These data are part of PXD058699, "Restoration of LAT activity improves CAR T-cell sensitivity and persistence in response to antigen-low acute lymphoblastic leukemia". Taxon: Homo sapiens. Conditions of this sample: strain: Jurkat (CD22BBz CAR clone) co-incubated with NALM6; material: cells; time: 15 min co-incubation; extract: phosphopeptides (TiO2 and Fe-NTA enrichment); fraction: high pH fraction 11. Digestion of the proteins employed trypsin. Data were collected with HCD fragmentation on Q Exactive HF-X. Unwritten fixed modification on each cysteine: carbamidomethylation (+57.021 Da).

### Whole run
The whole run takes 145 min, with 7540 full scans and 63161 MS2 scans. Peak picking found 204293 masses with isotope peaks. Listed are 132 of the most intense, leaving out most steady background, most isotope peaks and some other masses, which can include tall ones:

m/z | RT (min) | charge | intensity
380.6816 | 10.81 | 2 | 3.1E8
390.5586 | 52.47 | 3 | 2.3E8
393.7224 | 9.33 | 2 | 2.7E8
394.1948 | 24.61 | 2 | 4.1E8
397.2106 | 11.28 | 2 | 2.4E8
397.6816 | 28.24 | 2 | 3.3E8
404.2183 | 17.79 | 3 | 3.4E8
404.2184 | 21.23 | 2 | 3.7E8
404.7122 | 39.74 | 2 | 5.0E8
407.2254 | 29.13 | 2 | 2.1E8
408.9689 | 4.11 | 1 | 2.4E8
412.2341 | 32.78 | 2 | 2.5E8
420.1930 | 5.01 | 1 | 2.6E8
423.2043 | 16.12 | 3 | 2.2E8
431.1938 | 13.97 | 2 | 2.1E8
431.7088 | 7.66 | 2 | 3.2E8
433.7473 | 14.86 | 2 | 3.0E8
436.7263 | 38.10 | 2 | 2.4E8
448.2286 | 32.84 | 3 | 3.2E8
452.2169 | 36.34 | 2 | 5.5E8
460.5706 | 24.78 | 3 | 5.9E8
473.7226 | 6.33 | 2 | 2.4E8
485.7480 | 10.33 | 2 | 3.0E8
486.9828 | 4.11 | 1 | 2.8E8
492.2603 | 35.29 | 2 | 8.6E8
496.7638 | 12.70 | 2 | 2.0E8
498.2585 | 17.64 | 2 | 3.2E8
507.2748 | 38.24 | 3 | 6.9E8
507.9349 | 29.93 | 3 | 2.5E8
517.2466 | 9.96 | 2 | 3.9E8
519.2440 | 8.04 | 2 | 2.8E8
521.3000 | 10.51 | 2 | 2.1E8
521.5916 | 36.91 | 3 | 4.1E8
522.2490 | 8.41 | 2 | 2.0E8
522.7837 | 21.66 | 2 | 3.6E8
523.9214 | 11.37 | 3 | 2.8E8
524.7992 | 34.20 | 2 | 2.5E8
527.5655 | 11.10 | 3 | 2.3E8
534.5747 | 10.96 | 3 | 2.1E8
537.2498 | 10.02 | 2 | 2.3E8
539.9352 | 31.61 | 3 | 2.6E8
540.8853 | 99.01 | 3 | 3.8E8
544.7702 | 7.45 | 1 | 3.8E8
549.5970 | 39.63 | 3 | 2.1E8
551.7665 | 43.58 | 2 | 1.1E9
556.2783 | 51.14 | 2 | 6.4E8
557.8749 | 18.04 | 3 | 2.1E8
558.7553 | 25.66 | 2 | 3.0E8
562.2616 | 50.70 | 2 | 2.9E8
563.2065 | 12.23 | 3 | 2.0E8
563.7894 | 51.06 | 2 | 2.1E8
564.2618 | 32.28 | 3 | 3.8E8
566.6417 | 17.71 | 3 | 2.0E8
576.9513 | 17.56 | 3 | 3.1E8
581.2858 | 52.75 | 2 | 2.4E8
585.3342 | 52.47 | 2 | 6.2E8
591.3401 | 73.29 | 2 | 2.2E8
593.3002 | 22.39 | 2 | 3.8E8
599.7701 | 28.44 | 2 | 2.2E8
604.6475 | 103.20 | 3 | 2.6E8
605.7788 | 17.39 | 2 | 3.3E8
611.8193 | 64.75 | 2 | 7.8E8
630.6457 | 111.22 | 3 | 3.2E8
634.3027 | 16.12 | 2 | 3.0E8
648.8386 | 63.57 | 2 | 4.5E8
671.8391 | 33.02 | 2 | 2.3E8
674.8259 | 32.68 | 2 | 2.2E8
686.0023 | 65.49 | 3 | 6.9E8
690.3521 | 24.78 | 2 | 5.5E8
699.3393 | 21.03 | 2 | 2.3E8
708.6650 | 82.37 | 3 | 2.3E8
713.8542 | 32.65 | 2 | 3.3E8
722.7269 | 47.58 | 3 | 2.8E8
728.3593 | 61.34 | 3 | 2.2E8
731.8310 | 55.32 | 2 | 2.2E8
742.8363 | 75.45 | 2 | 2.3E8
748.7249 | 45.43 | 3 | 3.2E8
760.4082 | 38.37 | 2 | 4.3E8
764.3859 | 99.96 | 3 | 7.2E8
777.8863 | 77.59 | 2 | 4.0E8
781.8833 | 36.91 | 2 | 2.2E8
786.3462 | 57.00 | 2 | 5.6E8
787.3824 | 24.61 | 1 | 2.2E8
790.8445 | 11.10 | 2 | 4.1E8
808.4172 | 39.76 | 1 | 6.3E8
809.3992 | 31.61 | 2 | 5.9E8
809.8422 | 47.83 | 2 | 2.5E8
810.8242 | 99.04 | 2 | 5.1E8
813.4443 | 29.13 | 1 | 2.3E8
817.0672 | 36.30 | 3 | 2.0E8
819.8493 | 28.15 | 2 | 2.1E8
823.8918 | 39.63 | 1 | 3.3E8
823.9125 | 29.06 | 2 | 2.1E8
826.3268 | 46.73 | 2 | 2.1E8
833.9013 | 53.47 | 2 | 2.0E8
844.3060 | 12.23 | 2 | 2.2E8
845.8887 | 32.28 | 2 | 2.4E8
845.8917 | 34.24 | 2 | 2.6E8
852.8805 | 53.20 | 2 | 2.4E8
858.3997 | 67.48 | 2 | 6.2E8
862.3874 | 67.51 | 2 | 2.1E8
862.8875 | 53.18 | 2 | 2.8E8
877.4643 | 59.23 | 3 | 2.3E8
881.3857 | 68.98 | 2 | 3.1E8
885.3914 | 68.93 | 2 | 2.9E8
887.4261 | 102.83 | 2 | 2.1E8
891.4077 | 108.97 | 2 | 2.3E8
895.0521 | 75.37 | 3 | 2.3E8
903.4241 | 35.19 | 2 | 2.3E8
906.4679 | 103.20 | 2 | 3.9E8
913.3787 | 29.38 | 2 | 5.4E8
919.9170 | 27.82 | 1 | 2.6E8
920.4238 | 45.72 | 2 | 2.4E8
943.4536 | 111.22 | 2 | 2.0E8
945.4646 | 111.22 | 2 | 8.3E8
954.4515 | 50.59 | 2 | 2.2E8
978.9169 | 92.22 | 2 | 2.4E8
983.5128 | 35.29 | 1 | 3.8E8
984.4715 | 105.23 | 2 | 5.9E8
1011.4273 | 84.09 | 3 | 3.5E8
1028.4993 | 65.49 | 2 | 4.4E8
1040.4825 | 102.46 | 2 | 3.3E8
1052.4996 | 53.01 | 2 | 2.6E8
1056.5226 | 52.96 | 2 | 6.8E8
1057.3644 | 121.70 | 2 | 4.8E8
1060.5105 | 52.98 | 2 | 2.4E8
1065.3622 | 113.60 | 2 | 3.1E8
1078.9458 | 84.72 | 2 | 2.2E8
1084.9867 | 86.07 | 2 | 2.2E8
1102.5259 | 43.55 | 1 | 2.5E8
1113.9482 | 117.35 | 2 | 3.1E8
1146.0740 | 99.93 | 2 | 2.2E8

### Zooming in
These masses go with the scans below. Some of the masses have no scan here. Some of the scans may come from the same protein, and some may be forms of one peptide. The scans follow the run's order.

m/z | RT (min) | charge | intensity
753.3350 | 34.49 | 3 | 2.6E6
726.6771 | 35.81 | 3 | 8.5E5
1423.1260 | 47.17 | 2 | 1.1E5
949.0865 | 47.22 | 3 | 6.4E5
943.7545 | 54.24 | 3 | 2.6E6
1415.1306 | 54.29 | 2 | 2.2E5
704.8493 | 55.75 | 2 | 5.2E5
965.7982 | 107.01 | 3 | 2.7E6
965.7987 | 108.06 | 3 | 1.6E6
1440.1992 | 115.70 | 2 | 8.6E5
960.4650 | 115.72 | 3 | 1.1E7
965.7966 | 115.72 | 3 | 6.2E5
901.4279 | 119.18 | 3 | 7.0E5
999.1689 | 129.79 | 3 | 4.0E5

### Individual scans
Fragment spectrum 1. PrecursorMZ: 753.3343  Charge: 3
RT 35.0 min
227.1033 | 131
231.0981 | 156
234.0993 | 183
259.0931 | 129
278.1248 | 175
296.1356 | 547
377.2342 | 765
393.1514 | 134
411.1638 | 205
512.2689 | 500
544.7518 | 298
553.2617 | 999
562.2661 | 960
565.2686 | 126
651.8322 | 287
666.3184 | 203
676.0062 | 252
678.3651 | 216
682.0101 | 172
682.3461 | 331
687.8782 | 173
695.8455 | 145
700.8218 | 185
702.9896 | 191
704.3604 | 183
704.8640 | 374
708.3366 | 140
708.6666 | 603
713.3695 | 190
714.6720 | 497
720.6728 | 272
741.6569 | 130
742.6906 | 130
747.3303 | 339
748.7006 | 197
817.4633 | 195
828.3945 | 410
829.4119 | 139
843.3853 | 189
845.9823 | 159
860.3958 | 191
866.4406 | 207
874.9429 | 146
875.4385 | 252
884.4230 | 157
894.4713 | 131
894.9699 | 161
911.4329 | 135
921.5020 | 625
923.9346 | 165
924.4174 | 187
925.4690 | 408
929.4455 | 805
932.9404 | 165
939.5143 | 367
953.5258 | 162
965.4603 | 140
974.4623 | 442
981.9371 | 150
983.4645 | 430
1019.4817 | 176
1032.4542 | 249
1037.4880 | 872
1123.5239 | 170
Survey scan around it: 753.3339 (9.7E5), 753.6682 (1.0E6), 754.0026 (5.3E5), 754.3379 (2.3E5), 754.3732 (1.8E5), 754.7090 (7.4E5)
Peptide candidates:
1) GHTDTEGR[Label:13C(6)]PPS[Phospho]PPPTST[Phospho]PEK[Label:2H(4)] | uncertain, 60%
2) GHTDTEGR[Label:13C(6)]PPS[Phospho]PPPTS[Phospho]TPEK[Label:2H(4)] | outside chance, 20%
3) GHTDTEGR[Label:13C(6)]PPS[Phospho]PPPT[Phospho]STPEK[Label:2H(4)] | outside chance, 5%
Source protein: Heat shock factor protein 1 (HSF1, Q00613)
Fragment assignments (first sequence):
278.1248 → b3-18
296.1356 → b3
377.2342 → y3
393.1514 → b4-18
411.1638 → b4
562.2661 → b11-98^2
720.6728 → precursor-98^3
747.3303 → precursor-18^3
843.3853 → y7
860.3958 → b8
924.4174 → y16^2
932.9404 → y17-98^2
939.5143 → y9-98
981.9371 → y17^2
983.4645 → y18-98^2
1019.4817 → y9-18
1032.4542 → y18^2
1037.4880 → y9
1123.5239 → b11-98

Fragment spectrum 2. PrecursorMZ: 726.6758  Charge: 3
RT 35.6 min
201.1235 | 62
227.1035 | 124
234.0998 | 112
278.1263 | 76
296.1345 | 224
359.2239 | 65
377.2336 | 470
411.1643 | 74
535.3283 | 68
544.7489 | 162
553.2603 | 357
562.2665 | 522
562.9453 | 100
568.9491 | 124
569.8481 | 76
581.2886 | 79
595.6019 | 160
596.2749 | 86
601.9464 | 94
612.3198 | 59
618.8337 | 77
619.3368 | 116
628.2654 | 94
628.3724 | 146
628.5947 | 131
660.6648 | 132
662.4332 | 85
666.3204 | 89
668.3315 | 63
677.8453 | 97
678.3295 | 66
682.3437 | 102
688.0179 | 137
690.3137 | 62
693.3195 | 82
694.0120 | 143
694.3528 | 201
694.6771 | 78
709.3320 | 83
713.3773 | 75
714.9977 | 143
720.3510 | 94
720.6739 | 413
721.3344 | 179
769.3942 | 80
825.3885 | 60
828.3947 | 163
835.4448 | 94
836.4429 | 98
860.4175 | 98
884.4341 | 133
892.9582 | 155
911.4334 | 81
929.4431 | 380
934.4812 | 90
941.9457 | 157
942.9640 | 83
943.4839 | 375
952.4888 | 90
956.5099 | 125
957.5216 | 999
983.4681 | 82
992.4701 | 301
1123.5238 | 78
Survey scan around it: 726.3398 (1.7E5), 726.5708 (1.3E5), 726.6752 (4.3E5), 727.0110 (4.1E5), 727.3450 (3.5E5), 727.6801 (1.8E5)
Peptide candidates:
1) GHTDTEGR[Label:13C(6)]PPS[Phospho]PPPTSTPEK[Label:2H(4)] | probable, 85%
2) something unlisted | outside chance, 15%
Source protein: Heat shock factor protein 1 (HSF1, Q00613)
Fragment assignments:
227.1035 → internal PE
278.1263 → b3-18
296.1345 → b3
359.2239 → y3-18
377.2336 → y3
411.1643 → b4
562.2665 → b11-98^2
694.0120 → precursor-98^3
694.3528 → precursor-98^3 iso1
720.6739 → precursor-18^3
769.3942 → y14^2
825.3885 → y15-17^2
835.4448 → y16-98^2
884.4341 → y16^2
892.9582 → y17-98^2
941.9457 → y17^2
943.4839 → y18-98^2
957.5216 → y9
983.4681 → y18-18^2
992.4701 → y18^2
1123.5238 → b11-98

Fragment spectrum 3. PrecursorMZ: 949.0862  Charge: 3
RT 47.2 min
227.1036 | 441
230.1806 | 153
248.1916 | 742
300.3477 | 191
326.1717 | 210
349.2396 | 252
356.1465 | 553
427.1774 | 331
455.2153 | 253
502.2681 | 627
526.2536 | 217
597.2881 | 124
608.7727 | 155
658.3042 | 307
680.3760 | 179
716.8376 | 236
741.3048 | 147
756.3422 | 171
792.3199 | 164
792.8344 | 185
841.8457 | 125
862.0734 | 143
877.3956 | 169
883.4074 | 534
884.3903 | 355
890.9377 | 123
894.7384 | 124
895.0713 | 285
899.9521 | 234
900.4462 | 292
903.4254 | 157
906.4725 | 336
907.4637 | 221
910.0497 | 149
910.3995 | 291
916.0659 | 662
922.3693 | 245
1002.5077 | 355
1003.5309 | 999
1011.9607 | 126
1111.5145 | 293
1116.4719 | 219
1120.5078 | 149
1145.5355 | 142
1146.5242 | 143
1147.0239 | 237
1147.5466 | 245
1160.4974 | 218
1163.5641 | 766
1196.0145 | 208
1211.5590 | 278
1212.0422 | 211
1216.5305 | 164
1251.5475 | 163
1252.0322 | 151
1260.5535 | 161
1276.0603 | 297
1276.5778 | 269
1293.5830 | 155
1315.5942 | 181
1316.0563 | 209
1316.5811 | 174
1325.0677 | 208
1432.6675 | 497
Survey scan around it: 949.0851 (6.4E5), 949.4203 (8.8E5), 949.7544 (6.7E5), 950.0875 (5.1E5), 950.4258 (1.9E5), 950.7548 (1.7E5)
Peptide candidates:
1) VPEEAAQDR[Label:13C(6)]PM[Oxidation]S[Phospho]PGDCPPETTETPK[Label:2H(4)] | secure, 99%
Source protein: Probable splicing factor YJU2B (YJU2B, P13994)
Fragment assignments:
227.1036 → internal PE
230.1806 → y2-18
248.1916 → y2
326.1717 → b3
349.2396 → y3
356.1465 → internal PEE
455.2153 → b4
502.2681 → y9^2
526.2536 → b5
597.2881 → b6
658.3042 → b12-98^2
680.3760 → y6
716.8376 → y13^2
841.8457 → b15^2
906.4725 → y8
916.0659 → y24^3
922.3693 → y16^2
1002.5077 → b9
1003.5309 → y9
1011.9607 → y18-98^2
1111.5145 → y20-98^2
1116.4719 → y19-17^2
1145.5355 → y10-18
1146.5242 → y10-17
1147.0239 → y21-98^2
1160.4974 → y20^2
1163.5641 → y10
1196.0145 → y21^2
1211.5590 → y22-98^2
1251.5475 → y22-18^2
1252.0322 → y22-17^2
1260.5535 → y22^2
1276.0603 → y23-98^2
1315.5942 → b12-98
1316.0563 → y23-18^2
1325.0677 → y23^2
1432.6675 → y13

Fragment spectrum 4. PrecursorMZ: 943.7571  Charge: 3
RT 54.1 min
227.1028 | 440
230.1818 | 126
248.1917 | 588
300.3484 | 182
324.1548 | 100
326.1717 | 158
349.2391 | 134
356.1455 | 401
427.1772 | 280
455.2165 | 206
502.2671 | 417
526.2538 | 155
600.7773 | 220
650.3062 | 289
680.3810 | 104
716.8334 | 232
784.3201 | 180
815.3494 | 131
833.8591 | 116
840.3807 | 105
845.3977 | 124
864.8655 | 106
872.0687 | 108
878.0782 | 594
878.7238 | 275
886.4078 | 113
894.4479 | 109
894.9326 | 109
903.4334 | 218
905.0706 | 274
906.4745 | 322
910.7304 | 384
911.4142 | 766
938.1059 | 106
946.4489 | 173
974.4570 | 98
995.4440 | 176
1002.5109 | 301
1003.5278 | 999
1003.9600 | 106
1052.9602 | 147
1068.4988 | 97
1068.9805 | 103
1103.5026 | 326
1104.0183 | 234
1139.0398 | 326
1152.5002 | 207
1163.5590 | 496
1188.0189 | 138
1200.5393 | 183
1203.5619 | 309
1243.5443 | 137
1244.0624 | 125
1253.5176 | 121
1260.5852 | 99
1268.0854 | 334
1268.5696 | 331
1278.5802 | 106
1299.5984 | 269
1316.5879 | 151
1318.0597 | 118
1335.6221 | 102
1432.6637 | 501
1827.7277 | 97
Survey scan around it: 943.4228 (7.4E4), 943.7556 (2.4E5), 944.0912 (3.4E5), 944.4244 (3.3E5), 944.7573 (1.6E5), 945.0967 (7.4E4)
Compared with scan 3, the neutral mass is about 15.99 Da lighter. Recurring here: that scan's y3, y6, y8, y9, y9^2, y10, y13 and y13^2. Shifted by that mass, divided by the ion's charge: scan 3's b15^2 to 833.8591, y20^2 to 1152.5002, y21^2 to 1188.0189, y24^3 to 910.7304.
Peptide candidates:
1) VPEEAAQDR[Label:13C(6)]PMS[Phospho]PGDCPPETTETPK[Label:2H(4)] | secure, 99%
Source protein: Probable splicing factor YJU2B (YJU2B, P13994)
Fragment assignments:
227.1028 → internal PE
230.1818 → y2-18
248.1917 → y2
324.1548 → internal PPE
326.1717 → b3
349.2391 → y3
356.1455 → internal PEE
455.2165 → b4
502.2671 → y9^2
526.2538 → b5
650.3062 → b12-98^2
680.3810 → y6
716.8334 → y13^2
833.8591 → b15^2
840.3807 → b8
864.8655 → b16-98^2
906.4745 → y8
910.7304 → y24^3
946.4489 → y17-98^2
995.4440 → y17^2
1002.5109 → b9
1003.5278 → y9
1003.9600 → y18-98^2
1052.9602 → y18^2
1103.5026 → y20-98^2
1139.0398 → y21-98^2
1152.5002 → y20^2
1163.5590 → y10
1188.0189 → y21^2
1203.5619 → y22-98^2
1243.5443 → y22-18^2
1260.5852 → y11-18
1268.0854 → y23-98^2
1278.5802 → y11
1299.5984 → b12-98
1316.5879 → y24-98^2
1335.6221 → y12
1432.6637 → y13

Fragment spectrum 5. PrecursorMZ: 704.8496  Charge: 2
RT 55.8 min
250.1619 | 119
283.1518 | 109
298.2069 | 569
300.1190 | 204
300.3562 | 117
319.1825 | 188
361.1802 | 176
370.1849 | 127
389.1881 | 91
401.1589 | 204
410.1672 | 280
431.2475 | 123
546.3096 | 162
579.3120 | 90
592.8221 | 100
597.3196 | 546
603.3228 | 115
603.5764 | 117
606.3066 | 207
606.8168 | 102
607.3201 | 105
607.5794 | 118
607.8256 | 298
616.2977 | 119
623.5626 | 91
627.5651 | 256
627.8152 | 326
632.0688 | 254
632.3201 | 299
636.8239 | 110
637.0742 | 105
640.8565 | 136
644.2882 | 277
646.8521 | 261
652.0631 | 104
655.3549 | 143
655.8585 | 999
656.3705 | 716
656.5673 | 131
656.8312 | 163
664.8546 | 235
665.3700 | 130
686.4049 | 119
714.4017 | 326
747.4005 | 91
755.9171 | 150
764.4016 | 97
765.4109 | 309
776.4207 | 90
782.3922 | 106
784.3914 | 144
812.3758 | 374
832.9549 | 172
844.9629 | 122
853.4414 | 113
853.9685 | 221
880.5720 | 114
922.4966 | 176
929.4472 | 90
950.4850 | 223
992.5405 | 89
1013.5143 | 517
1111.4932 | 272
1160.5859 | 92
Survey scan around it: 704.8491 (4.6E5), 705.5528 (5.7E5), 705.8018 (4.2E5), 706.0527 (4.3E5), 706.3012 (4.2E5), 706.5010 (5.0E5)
Peptide candidates:
1) R[Label:13C(6)]SS[Phospho]GGLPAPSDFK[Label:2H(4)] | probable, 85%
2) R[Label:13C(6)]S[Phospho]SGGLPAPSDFK[Label:2H(4)] | outside chance, 15%
Source protein: Dipeptidyl peptidase 8 (DPP8, Q6V1X1)
Fragment assignments (first sequence):
250.1619 → b2
298.2069 → y2
300.1190 → internal PSD
319.1825 → b3-98
546.3096 → b6-98
579.3120 → y5-18
597.3196 → y5
616.2977 → a6
644.2882 → b6
655.8585 → precursor-98^2
714.4017 → b8-98
747.4005 → y7-18
765.4109 → y7
812.3758 → b8
992.5405 → y10
1013.5143 → b11-98
1111.4932 → b11
1160.5859 → b12-98

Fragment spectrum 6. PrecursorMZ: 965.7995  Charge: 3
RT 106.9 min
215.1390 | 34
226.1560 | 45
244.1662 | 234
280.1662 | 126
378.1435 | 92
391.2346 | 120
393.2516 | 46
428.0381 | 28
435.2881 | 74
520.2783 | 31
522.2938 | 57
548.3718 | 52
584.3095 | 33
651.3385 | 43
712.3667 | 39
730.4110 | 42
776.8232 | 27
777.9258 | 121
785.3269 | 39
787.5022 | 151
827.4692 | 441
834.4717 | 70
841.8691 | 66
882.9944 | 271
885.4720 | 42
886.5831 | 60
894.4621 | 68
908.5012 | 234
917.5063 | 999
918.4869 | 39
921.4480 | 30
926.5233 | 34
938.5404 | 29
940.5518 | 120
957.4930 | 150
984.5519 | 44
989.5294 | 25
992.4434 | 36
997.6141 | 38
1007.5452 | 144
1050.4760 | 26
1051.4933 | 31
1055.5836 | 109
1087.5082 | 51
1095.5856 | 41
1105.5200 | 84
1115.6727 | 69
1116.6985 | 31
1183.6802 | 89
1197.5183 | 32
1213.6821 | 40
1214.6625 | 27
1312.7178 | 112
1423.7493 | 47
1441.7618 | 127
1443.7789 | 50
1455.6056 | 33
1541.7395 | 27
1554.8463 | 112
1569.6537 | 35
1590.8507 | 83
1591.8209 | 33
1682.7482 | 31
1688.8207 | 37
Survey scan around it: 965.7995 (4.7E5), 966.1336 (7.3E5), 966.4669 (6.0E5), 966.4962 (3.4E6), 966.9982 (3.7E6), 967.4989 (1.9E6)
Peptide candidates:
1) ITNDAR[Label:13C(6)]EDEM[Oxidation]EENLTQVGS[Phospho]ILGNLK[Label:2H(4)] | probable, 90%
Source protein: Synaptosomal-associated protein 23 (SNAP23, O00161)
Fragment assignments:
215.1390 → b2
435.2881 → y4
548.3718 → y5
712.3667 → y13-17^2
776.8232 → b13-17^2
785.3269 → b13^2
787.5022 → y8-98
841.8691 → b14^2
885.4720 → y8
886.5831 → y9-98
921.4480 → b8
984.5519 → y9
1050.4760 → b9
1095.5856 → y10-17
1115.6727 → y11-98
1197.5183 → b10
1423.7493 → y13-17
1455.6056 → b12
1569.6537 → b13
1682.7482 → b14

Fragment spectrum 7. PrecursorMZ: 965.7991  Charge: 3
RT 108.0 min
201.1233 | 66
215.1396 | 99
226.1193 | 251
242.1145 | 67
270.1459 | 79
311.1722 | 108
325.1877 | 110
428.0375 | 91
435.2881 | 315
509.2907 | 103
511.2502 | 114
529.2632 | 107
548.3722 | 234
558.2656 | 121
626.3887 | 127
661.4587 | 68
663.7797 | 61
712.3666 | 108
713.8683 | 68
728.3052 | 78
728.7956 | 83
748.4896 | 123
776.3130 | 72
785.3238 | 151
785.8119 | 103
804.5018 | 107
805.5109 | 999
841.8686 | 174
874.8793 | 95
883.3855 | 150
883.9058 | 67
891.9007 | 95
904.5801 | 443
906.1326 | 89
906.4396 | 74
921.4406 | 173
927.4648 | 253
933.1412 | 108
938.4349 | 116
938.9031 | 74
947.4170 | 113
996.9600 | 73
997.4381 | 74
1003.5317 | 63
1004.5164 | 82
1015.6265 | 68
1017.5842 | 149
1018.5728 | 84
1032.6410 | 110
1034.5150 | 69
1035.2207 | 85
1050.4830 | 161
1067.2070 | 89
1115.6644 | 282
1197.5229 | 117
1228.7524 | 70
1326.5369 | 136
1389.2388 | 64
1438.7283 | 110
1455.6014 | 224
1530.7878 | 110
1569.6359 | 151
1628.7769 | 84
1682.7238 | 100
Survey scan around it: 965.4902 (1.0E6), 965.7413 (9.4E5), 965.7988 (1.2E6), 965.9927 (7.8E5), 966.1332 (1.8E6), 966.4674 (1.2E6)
Same precursor as scan 6. A modification may sit on another residue here, which would move the fragments between the two sites. Recurring here: scan 6's b10, b12, b13, b13^2, b14, b14^2, y4 and y5.
Peptide candidates:
1) ITNDAR[Label:13C(6)]EDEM[Oxidation]EENLT[Phospho]QVGSILGNLK[Label:2H(4)] | secure, 99%
Source protein: Synaptosomal-associated protein 23 (SNAP23, O00161)
Fragment assignments:
201.1233 → internal SI
215.1396 → b2
311.1722 → b3-18
435.2881 → y4
548.3722 → y5
661.4587 → y6
663.7797 → b11^2
728.3052 → b12^2
748.4896 → y7
785.3238 → b13^2
805.5109 → y8
841.8686 → b14^2
883.3855 → b15-98^2
904.5801 → y9
921.4406 → b8
933.1412 → precursor-98^3
947.4170 → b16-98^2
996.9600 → b17-98^2
1032.6410 → y10
1050.4830 → b9
1115.6644 → y11-98
1197.5229 → b10
1228.7524 → y12-98
1455.6014 → b12
1569.6359 → b13
1682.7238 → b14

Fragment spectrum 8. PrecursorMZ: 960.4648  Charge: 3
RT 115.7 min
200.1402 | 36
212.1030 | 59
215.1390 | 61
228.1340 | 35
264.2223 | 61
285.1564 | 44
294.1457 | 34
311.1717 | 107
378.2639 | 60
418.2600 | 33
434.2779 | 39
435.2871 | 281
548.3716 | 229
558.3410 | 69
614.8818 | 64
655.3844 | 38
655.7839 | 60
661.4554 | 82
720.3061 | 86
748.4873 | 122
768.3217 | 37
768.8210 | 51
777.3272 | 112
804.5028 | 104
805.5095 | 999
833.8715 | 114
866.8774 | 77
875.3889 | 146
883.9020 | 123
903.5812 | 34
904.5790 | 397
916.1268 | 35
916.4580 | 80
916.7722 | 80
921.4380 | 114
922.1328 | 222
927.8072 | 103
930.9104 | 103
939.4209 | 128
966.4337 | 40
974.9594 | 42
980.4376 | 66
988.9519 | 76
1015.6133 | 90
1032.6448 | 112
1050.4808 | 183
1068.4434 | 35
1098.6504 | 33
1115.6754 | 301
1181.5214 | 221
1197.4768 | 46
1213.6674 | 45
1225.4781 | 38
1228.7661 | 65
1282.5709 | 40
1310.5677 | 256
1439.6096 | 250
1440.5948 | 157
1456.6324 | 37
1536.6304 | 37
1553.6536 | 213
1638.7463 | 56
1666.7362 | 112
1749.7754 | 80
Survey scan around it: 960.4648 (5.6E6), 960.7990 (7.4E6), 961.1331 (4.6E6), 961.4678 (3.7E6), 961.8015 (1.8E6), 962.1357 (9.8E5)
Against scan 7, this peptide measures about 16.00 Da lighter. Recurring here: that scan's b9, y4, y5, y6, y7, y8, y9 and y10. Moved by the same mass, divided by the ion's charge: scan 7's b10 to 1181.5214, b11^2 to 655.7839, b12 to 1439.6096, b12^2 to 720.3061, b13 to 1553.6536.
Peptide candidates:
1) ITNDAR[Label:13C(6)]EDEMEENLT[Phospho]QVGSILGNLK[Label:2H(4)] | secure, 99%
Source protein: Synaptosomal-associated protein 23 (SNAP23, O00161)
Fragment assignments:
200.1402 → internal NL-28
215.1390 → b2
228.1340 → internal NL
264.2223 → y2
285.1564 → internal QVG
311.1717 → b3-18
378.2639 → y3
418.2600 → y4-17
435.2871 → y4
548.3716 → y5
558.3410 → y11-98^2
614.8818 → y12-98^2
655.7839 → b11^2
661.4554 → y6
720.3061 → b12^2
748.4873 → y7
768.3217 → b13-18^2
768.8210 → b13-17^2
777.3272 → b13^2
805.5095 → y8
833.8715 → b14^2
875.3889 → b15-98^2
904.5790 → y9
921.4380 → b8
927.8072 → precursor-98^3
939.4209 → b16-98^2
988.9519 → b17-98^2
1015.6133 → y10-17
1032.6448 → y10
1050.4808 → b9
1115.6754 → y11-98
1181.5214 → b10
1228.7661 → y12-98
1282.5709 → a11
1310.5677 → b11
1439.6096 → b12
1536.6304 → b13-17
1553.6536 → b13
1638.7463 → a14
1666.7362 → b14
1749.7754 → b15-98

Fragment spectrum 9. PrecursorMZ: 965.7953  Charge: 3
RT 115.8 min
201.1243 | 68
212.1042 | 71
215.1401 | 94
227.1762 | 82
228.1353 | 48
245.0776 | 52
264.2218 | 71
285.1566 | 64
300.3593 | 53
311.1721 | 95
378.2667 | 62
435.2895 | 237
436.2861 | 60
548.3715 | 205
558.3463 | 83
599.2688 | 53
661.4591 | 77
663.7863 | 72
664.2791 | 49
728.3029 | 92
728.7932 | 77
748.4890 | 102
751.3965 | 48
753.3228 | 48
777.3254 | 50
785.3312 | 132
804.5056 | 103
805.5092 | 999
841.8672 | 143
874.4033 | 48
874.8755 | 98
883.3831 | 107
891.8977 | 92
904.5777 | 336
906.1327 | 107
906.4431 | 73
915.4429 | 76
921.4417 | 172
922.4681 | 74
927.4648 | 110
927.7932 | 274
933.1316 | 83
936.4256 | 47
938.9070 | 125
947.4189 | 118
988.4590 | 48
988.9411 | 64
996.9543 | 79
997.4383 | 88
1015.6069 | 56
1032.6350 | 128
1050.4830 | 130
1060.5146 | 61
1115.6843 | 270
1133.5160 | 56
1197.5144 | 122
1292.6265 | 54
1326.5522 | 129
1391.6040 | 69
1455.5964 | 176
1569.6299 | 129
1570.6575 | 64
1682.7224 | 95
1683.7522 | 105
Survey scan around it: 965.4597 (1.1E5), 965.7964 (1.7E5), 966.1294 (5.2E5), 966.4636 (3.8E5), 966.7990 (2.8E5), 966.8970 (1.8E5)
Same precursor as scan 7, but 8 min later. The peaks in common include scan 7's b14^2, y4, y5, y6, y7, y8, y9 and y10.
Peptide candidates:
1) ITNDAR[Label:13C(6)]EDEM[Oxidation]EENLT[Phospho]QVGSILGNLK[Label:2H(4)] | secure, 99%
Source protein: Synaptosomal-associated protein 23 (SNAP23, O00161)
Fragment assignments:
201.1243 → internal SI
215.1401 → b2
227.1762 → internal IL
228.1353 → internal NL
245.0776 → internal ED
264.2218 → y2
285.1566 → internal QVG
311.1721 → b3-18
378.2667 → y3
435.2895 → y4
548.3715 → y5
558.3463 → y11-98^2
599.2688 → b10^2
661.4591 → y6
663.7863 → b11^2
728.3029 → b12^2
748.4890 → y7
785.3312 → b13^2
805.5092 → y8
841.8672 → b14^2
883.3831 → b15-98^2
904.5777 → y9
921.4417 → b8
933.1316 → precursor-98^3
947.4189 → b16-98^2
996.9543 → b17-98^2
1015.6069 → y10-17
1032.6350 → y10
1050.4830 → b9
1115.6843 → y11-98
1133.5160 → b10-64
1197.5144 → b10
1326.5522 → b11
1391.6040 → b12-64
1455.5964 → b12
1569.6299 → b13
1682.7224 → b14

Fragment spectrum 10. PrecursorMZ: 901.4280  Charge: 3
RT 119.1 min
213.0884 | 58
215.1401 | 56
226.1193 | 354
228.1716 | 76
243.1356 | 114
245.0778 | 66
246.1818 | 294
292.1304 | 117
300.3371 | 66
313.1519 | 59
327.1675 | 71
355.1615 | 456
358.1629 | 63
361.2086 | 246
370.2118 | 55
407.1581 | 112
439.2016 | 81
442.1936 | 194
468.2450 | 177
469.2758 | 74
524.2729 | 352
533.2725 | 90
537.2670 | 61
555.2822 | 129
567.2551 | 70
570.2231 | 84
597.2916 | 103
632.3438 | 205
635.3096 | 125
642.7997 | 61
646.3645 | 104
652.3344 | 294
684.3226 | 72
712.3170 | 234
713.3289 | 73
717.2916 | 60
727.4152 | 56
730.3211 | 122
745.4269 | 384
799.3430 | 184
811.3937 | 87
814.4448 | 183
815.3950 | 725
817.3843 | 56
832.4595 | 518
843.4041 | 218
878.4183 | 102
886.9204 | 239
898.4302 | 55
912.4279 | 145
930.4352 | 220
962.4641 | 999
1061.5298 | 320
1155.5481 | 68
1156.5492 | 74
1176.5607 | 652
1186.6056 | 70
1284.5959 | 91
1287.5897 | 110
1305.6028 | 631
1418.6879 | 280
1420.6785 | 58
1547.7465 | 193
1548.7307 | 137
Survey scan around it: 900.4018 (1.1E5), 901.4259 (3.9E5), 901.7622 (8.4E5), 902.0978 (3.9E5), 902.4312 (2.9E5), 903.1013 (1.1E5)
Peptide candidates:
1) VKS[Phospho]TAYLSPQELEDVFYQYDVK | favoured, 80%
2) VKST[Phospho]AYLSPQELEDVFYQYDVK | outside chance, 15%
Source protein: Mixed lineage kinase domain-like protein (MLKL, Q8NB16)
Fragment assignments (first sequence):
215.1401 → internal EL-28
226.1193 → internal PQ
228.1716 → b2
243.1356 → internal EL
245.0778 → internal ED
246.1818 → y2
292.1304 → internal YQ
313.1519 → internal SPQ
355.1615 → internal PQE
358.1629 → internal LED
361.2086 → y3
407.1581 → internal QYD
439.2016 → internal FYQ
442.1936 → internal SPQE
468.2450 → internal PQEL
469.2758 → b5-98
524.2729 → y4
567.2551 → b5
570.2231 → internal YQYD
597.2916 → internal PQELE
632.3438 → b6-98
635.3096 → y5-17
642.7997 → b11^2
652.3344 → y5
712.3170 → internal PQELED
730.3211 → b6
745.4269 → b7-98
815.3950 → y6
832.4595 → b8-98
843.4041 → b7
878.4183 → y14-17^2
886.9204 → y14^2
912.4279 → b8-18
930.4352 → b8
962.4641 → y7
1061.5298 → y8
1155.5481 → b10
1156.5492 → b10 iso1
1176.5607 → y9
1186.6056 → b11-98
1284.5959 → b11
1287.5897 → y10-18
1305.6028 → y10
1418.6879 → y11

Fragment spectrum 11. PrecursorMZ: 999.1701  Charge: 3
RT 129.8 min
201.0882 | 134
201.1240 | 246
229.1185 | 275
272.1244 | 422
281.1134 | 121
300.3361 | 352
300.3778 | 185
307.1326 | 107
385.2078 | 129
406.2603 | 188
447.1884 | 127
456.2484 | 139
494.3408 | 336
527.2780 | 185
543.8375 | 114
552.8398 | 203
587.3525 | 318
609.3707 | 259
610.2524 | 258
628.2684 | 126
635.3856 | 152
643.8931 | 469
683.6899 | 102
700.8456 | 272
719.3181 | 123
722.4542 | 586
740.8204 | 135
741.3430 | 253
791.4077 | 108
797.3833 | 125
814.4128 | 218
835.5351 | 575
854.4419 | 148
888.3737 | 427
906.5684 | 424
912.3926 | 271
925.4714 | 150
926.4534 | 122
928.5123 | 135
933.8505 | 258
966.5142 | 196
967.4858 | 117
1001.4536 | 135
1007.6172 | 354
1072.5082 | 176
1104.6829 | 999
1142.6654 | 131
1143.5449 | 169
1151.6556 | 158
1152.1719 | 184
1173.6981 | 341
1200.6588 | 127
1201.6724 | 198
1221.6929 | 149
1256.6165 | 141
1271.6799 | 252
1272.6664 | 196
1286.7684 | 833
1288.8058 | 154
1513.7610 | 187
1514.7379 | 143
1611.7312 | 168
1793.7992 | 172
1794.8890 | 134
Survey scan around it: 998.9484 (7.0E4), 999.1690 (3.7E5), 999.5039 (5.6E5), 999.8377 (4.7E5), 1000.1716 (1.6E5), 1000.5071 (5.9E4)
Peptide candidates:
1) VEEAS[Phospho]PGR[Label:13C(6)]PSSVDTLLS[Phospho]PTALIDSILR[Label:13C(6)] | secure, 99%
Source protein: Heat shock factor protein 1 (HSF1, Q00613)
Fragment assignments:
201.0882 → internal EA
201.1240 → a2
229.1185 → b2
272.1244 → internal PSS
494.3408 → y4
543.8375 → y10-18^2
552.8398 → y10^2
587.3525 → y11-98^2
609.3707 → y5
643.8931 → y12-98^2
700.8456 → b14-98^2
722.4542 → y6
740.8204 → b14-18^2
814.4128 → b8-98
835.5351 → y7
906.5684 → y8
912.3926 → b8
966.5142 → precursor-98^3
1007.6172 → y9
1104.6829 → y10
1151.6556 → y22-98^2
1173.6981 → y11-98
1200.6588 → y22^2
1271.6799 → y11
1286.7684 → y12-98
1513.7610 → b15-98
1611.7312 → b15

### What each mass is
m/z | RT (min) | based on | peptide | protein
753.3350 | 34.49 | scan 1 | GHTDTEGR[Label:13C(6)]PPS[Phospho]PPPTST[Phospho]PEK[Label:2H(4)] (site uncertain) | HSF1
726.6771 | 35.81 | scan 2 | GHTDTEGR[Label:13C(6)]PPS[Phospho]PPPTSTPEK[Label:2H(4)] | HSF1
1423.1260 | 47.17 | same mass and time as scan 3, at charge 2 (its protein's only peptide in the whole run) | VPEEAAQDR[Label:13C(6)]PM[Oxidation]S[Phospho]PGDCPPETTETPK[Label:2H(4)] | YJU2B (rests on one peptide)
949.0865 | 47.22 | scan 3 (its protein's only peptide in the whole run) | VPEEAAQDR[Label:13C(6)]PM[Oxidation]S[Phospho]PGDCPPETTETPK[Label:2H(4)] | YJU2B (rests on one peptide)
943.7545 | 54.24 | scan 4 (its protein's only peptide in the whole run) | VPEEAAQDR[Label:13C(6)]PMS[Phospho]PGDCPPETTETPK[Label:2H(4)] | YJU2B (rests on one peptide)
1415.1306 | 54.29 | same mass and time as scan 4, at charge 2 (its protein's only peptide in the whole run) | VPEEAAQDR[Label:13C(6)]PMS[Phospho]PGDCPPETTETPK[Label:2H(4)] | YJU2B (rests on one peptide)
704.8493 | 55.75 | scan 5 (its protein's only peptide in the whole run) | R[Label:13C(6)]SS[Phospho]GGLPAPSDFK[Label:2H(4)] (site uncertain) | DPP8 (rests on one peptide)
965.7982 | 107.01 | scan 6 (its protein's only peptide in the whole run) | ITNDAR[Label:13C(6)]EDEM[Oxidation]EENLTQVGS[Phospho]ILGNLK[Label:2H(4)] | SNAP23 (rests on one peptide)
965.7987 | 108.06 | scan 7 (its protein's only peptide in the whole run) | ITNDAR[Label:13C(6)]EDEM[Oxidation]EENLT[Phospho]QVGSILGNLK[Label:2H(4)] | SNAP23 (rests on one peptide)
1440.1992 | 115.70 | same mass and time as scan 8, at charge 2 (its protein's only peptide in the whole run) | ITNDAR[Label:13C(6)]EDEMEENLT[Phospho]QVGSILGNLK[Label:2H(4)] | SNAP23 (rests on one peptide)
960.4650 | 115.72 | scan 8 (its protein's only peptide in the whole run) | ITNDAR[Label:13C(6)]EDEMEENLT[Phospho]QVGSILGNLK[Label:2H(4)] | SNAP23 (rests on one peptide)
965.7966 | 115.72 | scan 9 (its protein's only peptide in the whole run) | ITNDAR[Label:13C(6)]EDEM[Oxidation]EENLT[Phospho]QVGSILGNLK[Label:2H(4)] | SNAP23 (rests on one peptide)
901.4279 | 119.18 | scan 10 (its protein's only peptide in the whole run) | VKS[Phospho]TAYLSPQELEDVFYQYDVK (site uncertain) | MLKL (rests on one peptide)
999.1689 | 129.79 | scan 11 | VEEAS[Phospho]PGR[Label:13C(6)]PSSVDTLLS[Phospho]PTALIDSILR[Label:13C(6)] | HSF1

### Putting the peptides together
- Scans 1, 2 and 11: 2 peptides of Heat shock factor protein 1 (HSF1, Q00613). These scans cover residues 310-336 and 353-372 of its 529 residues.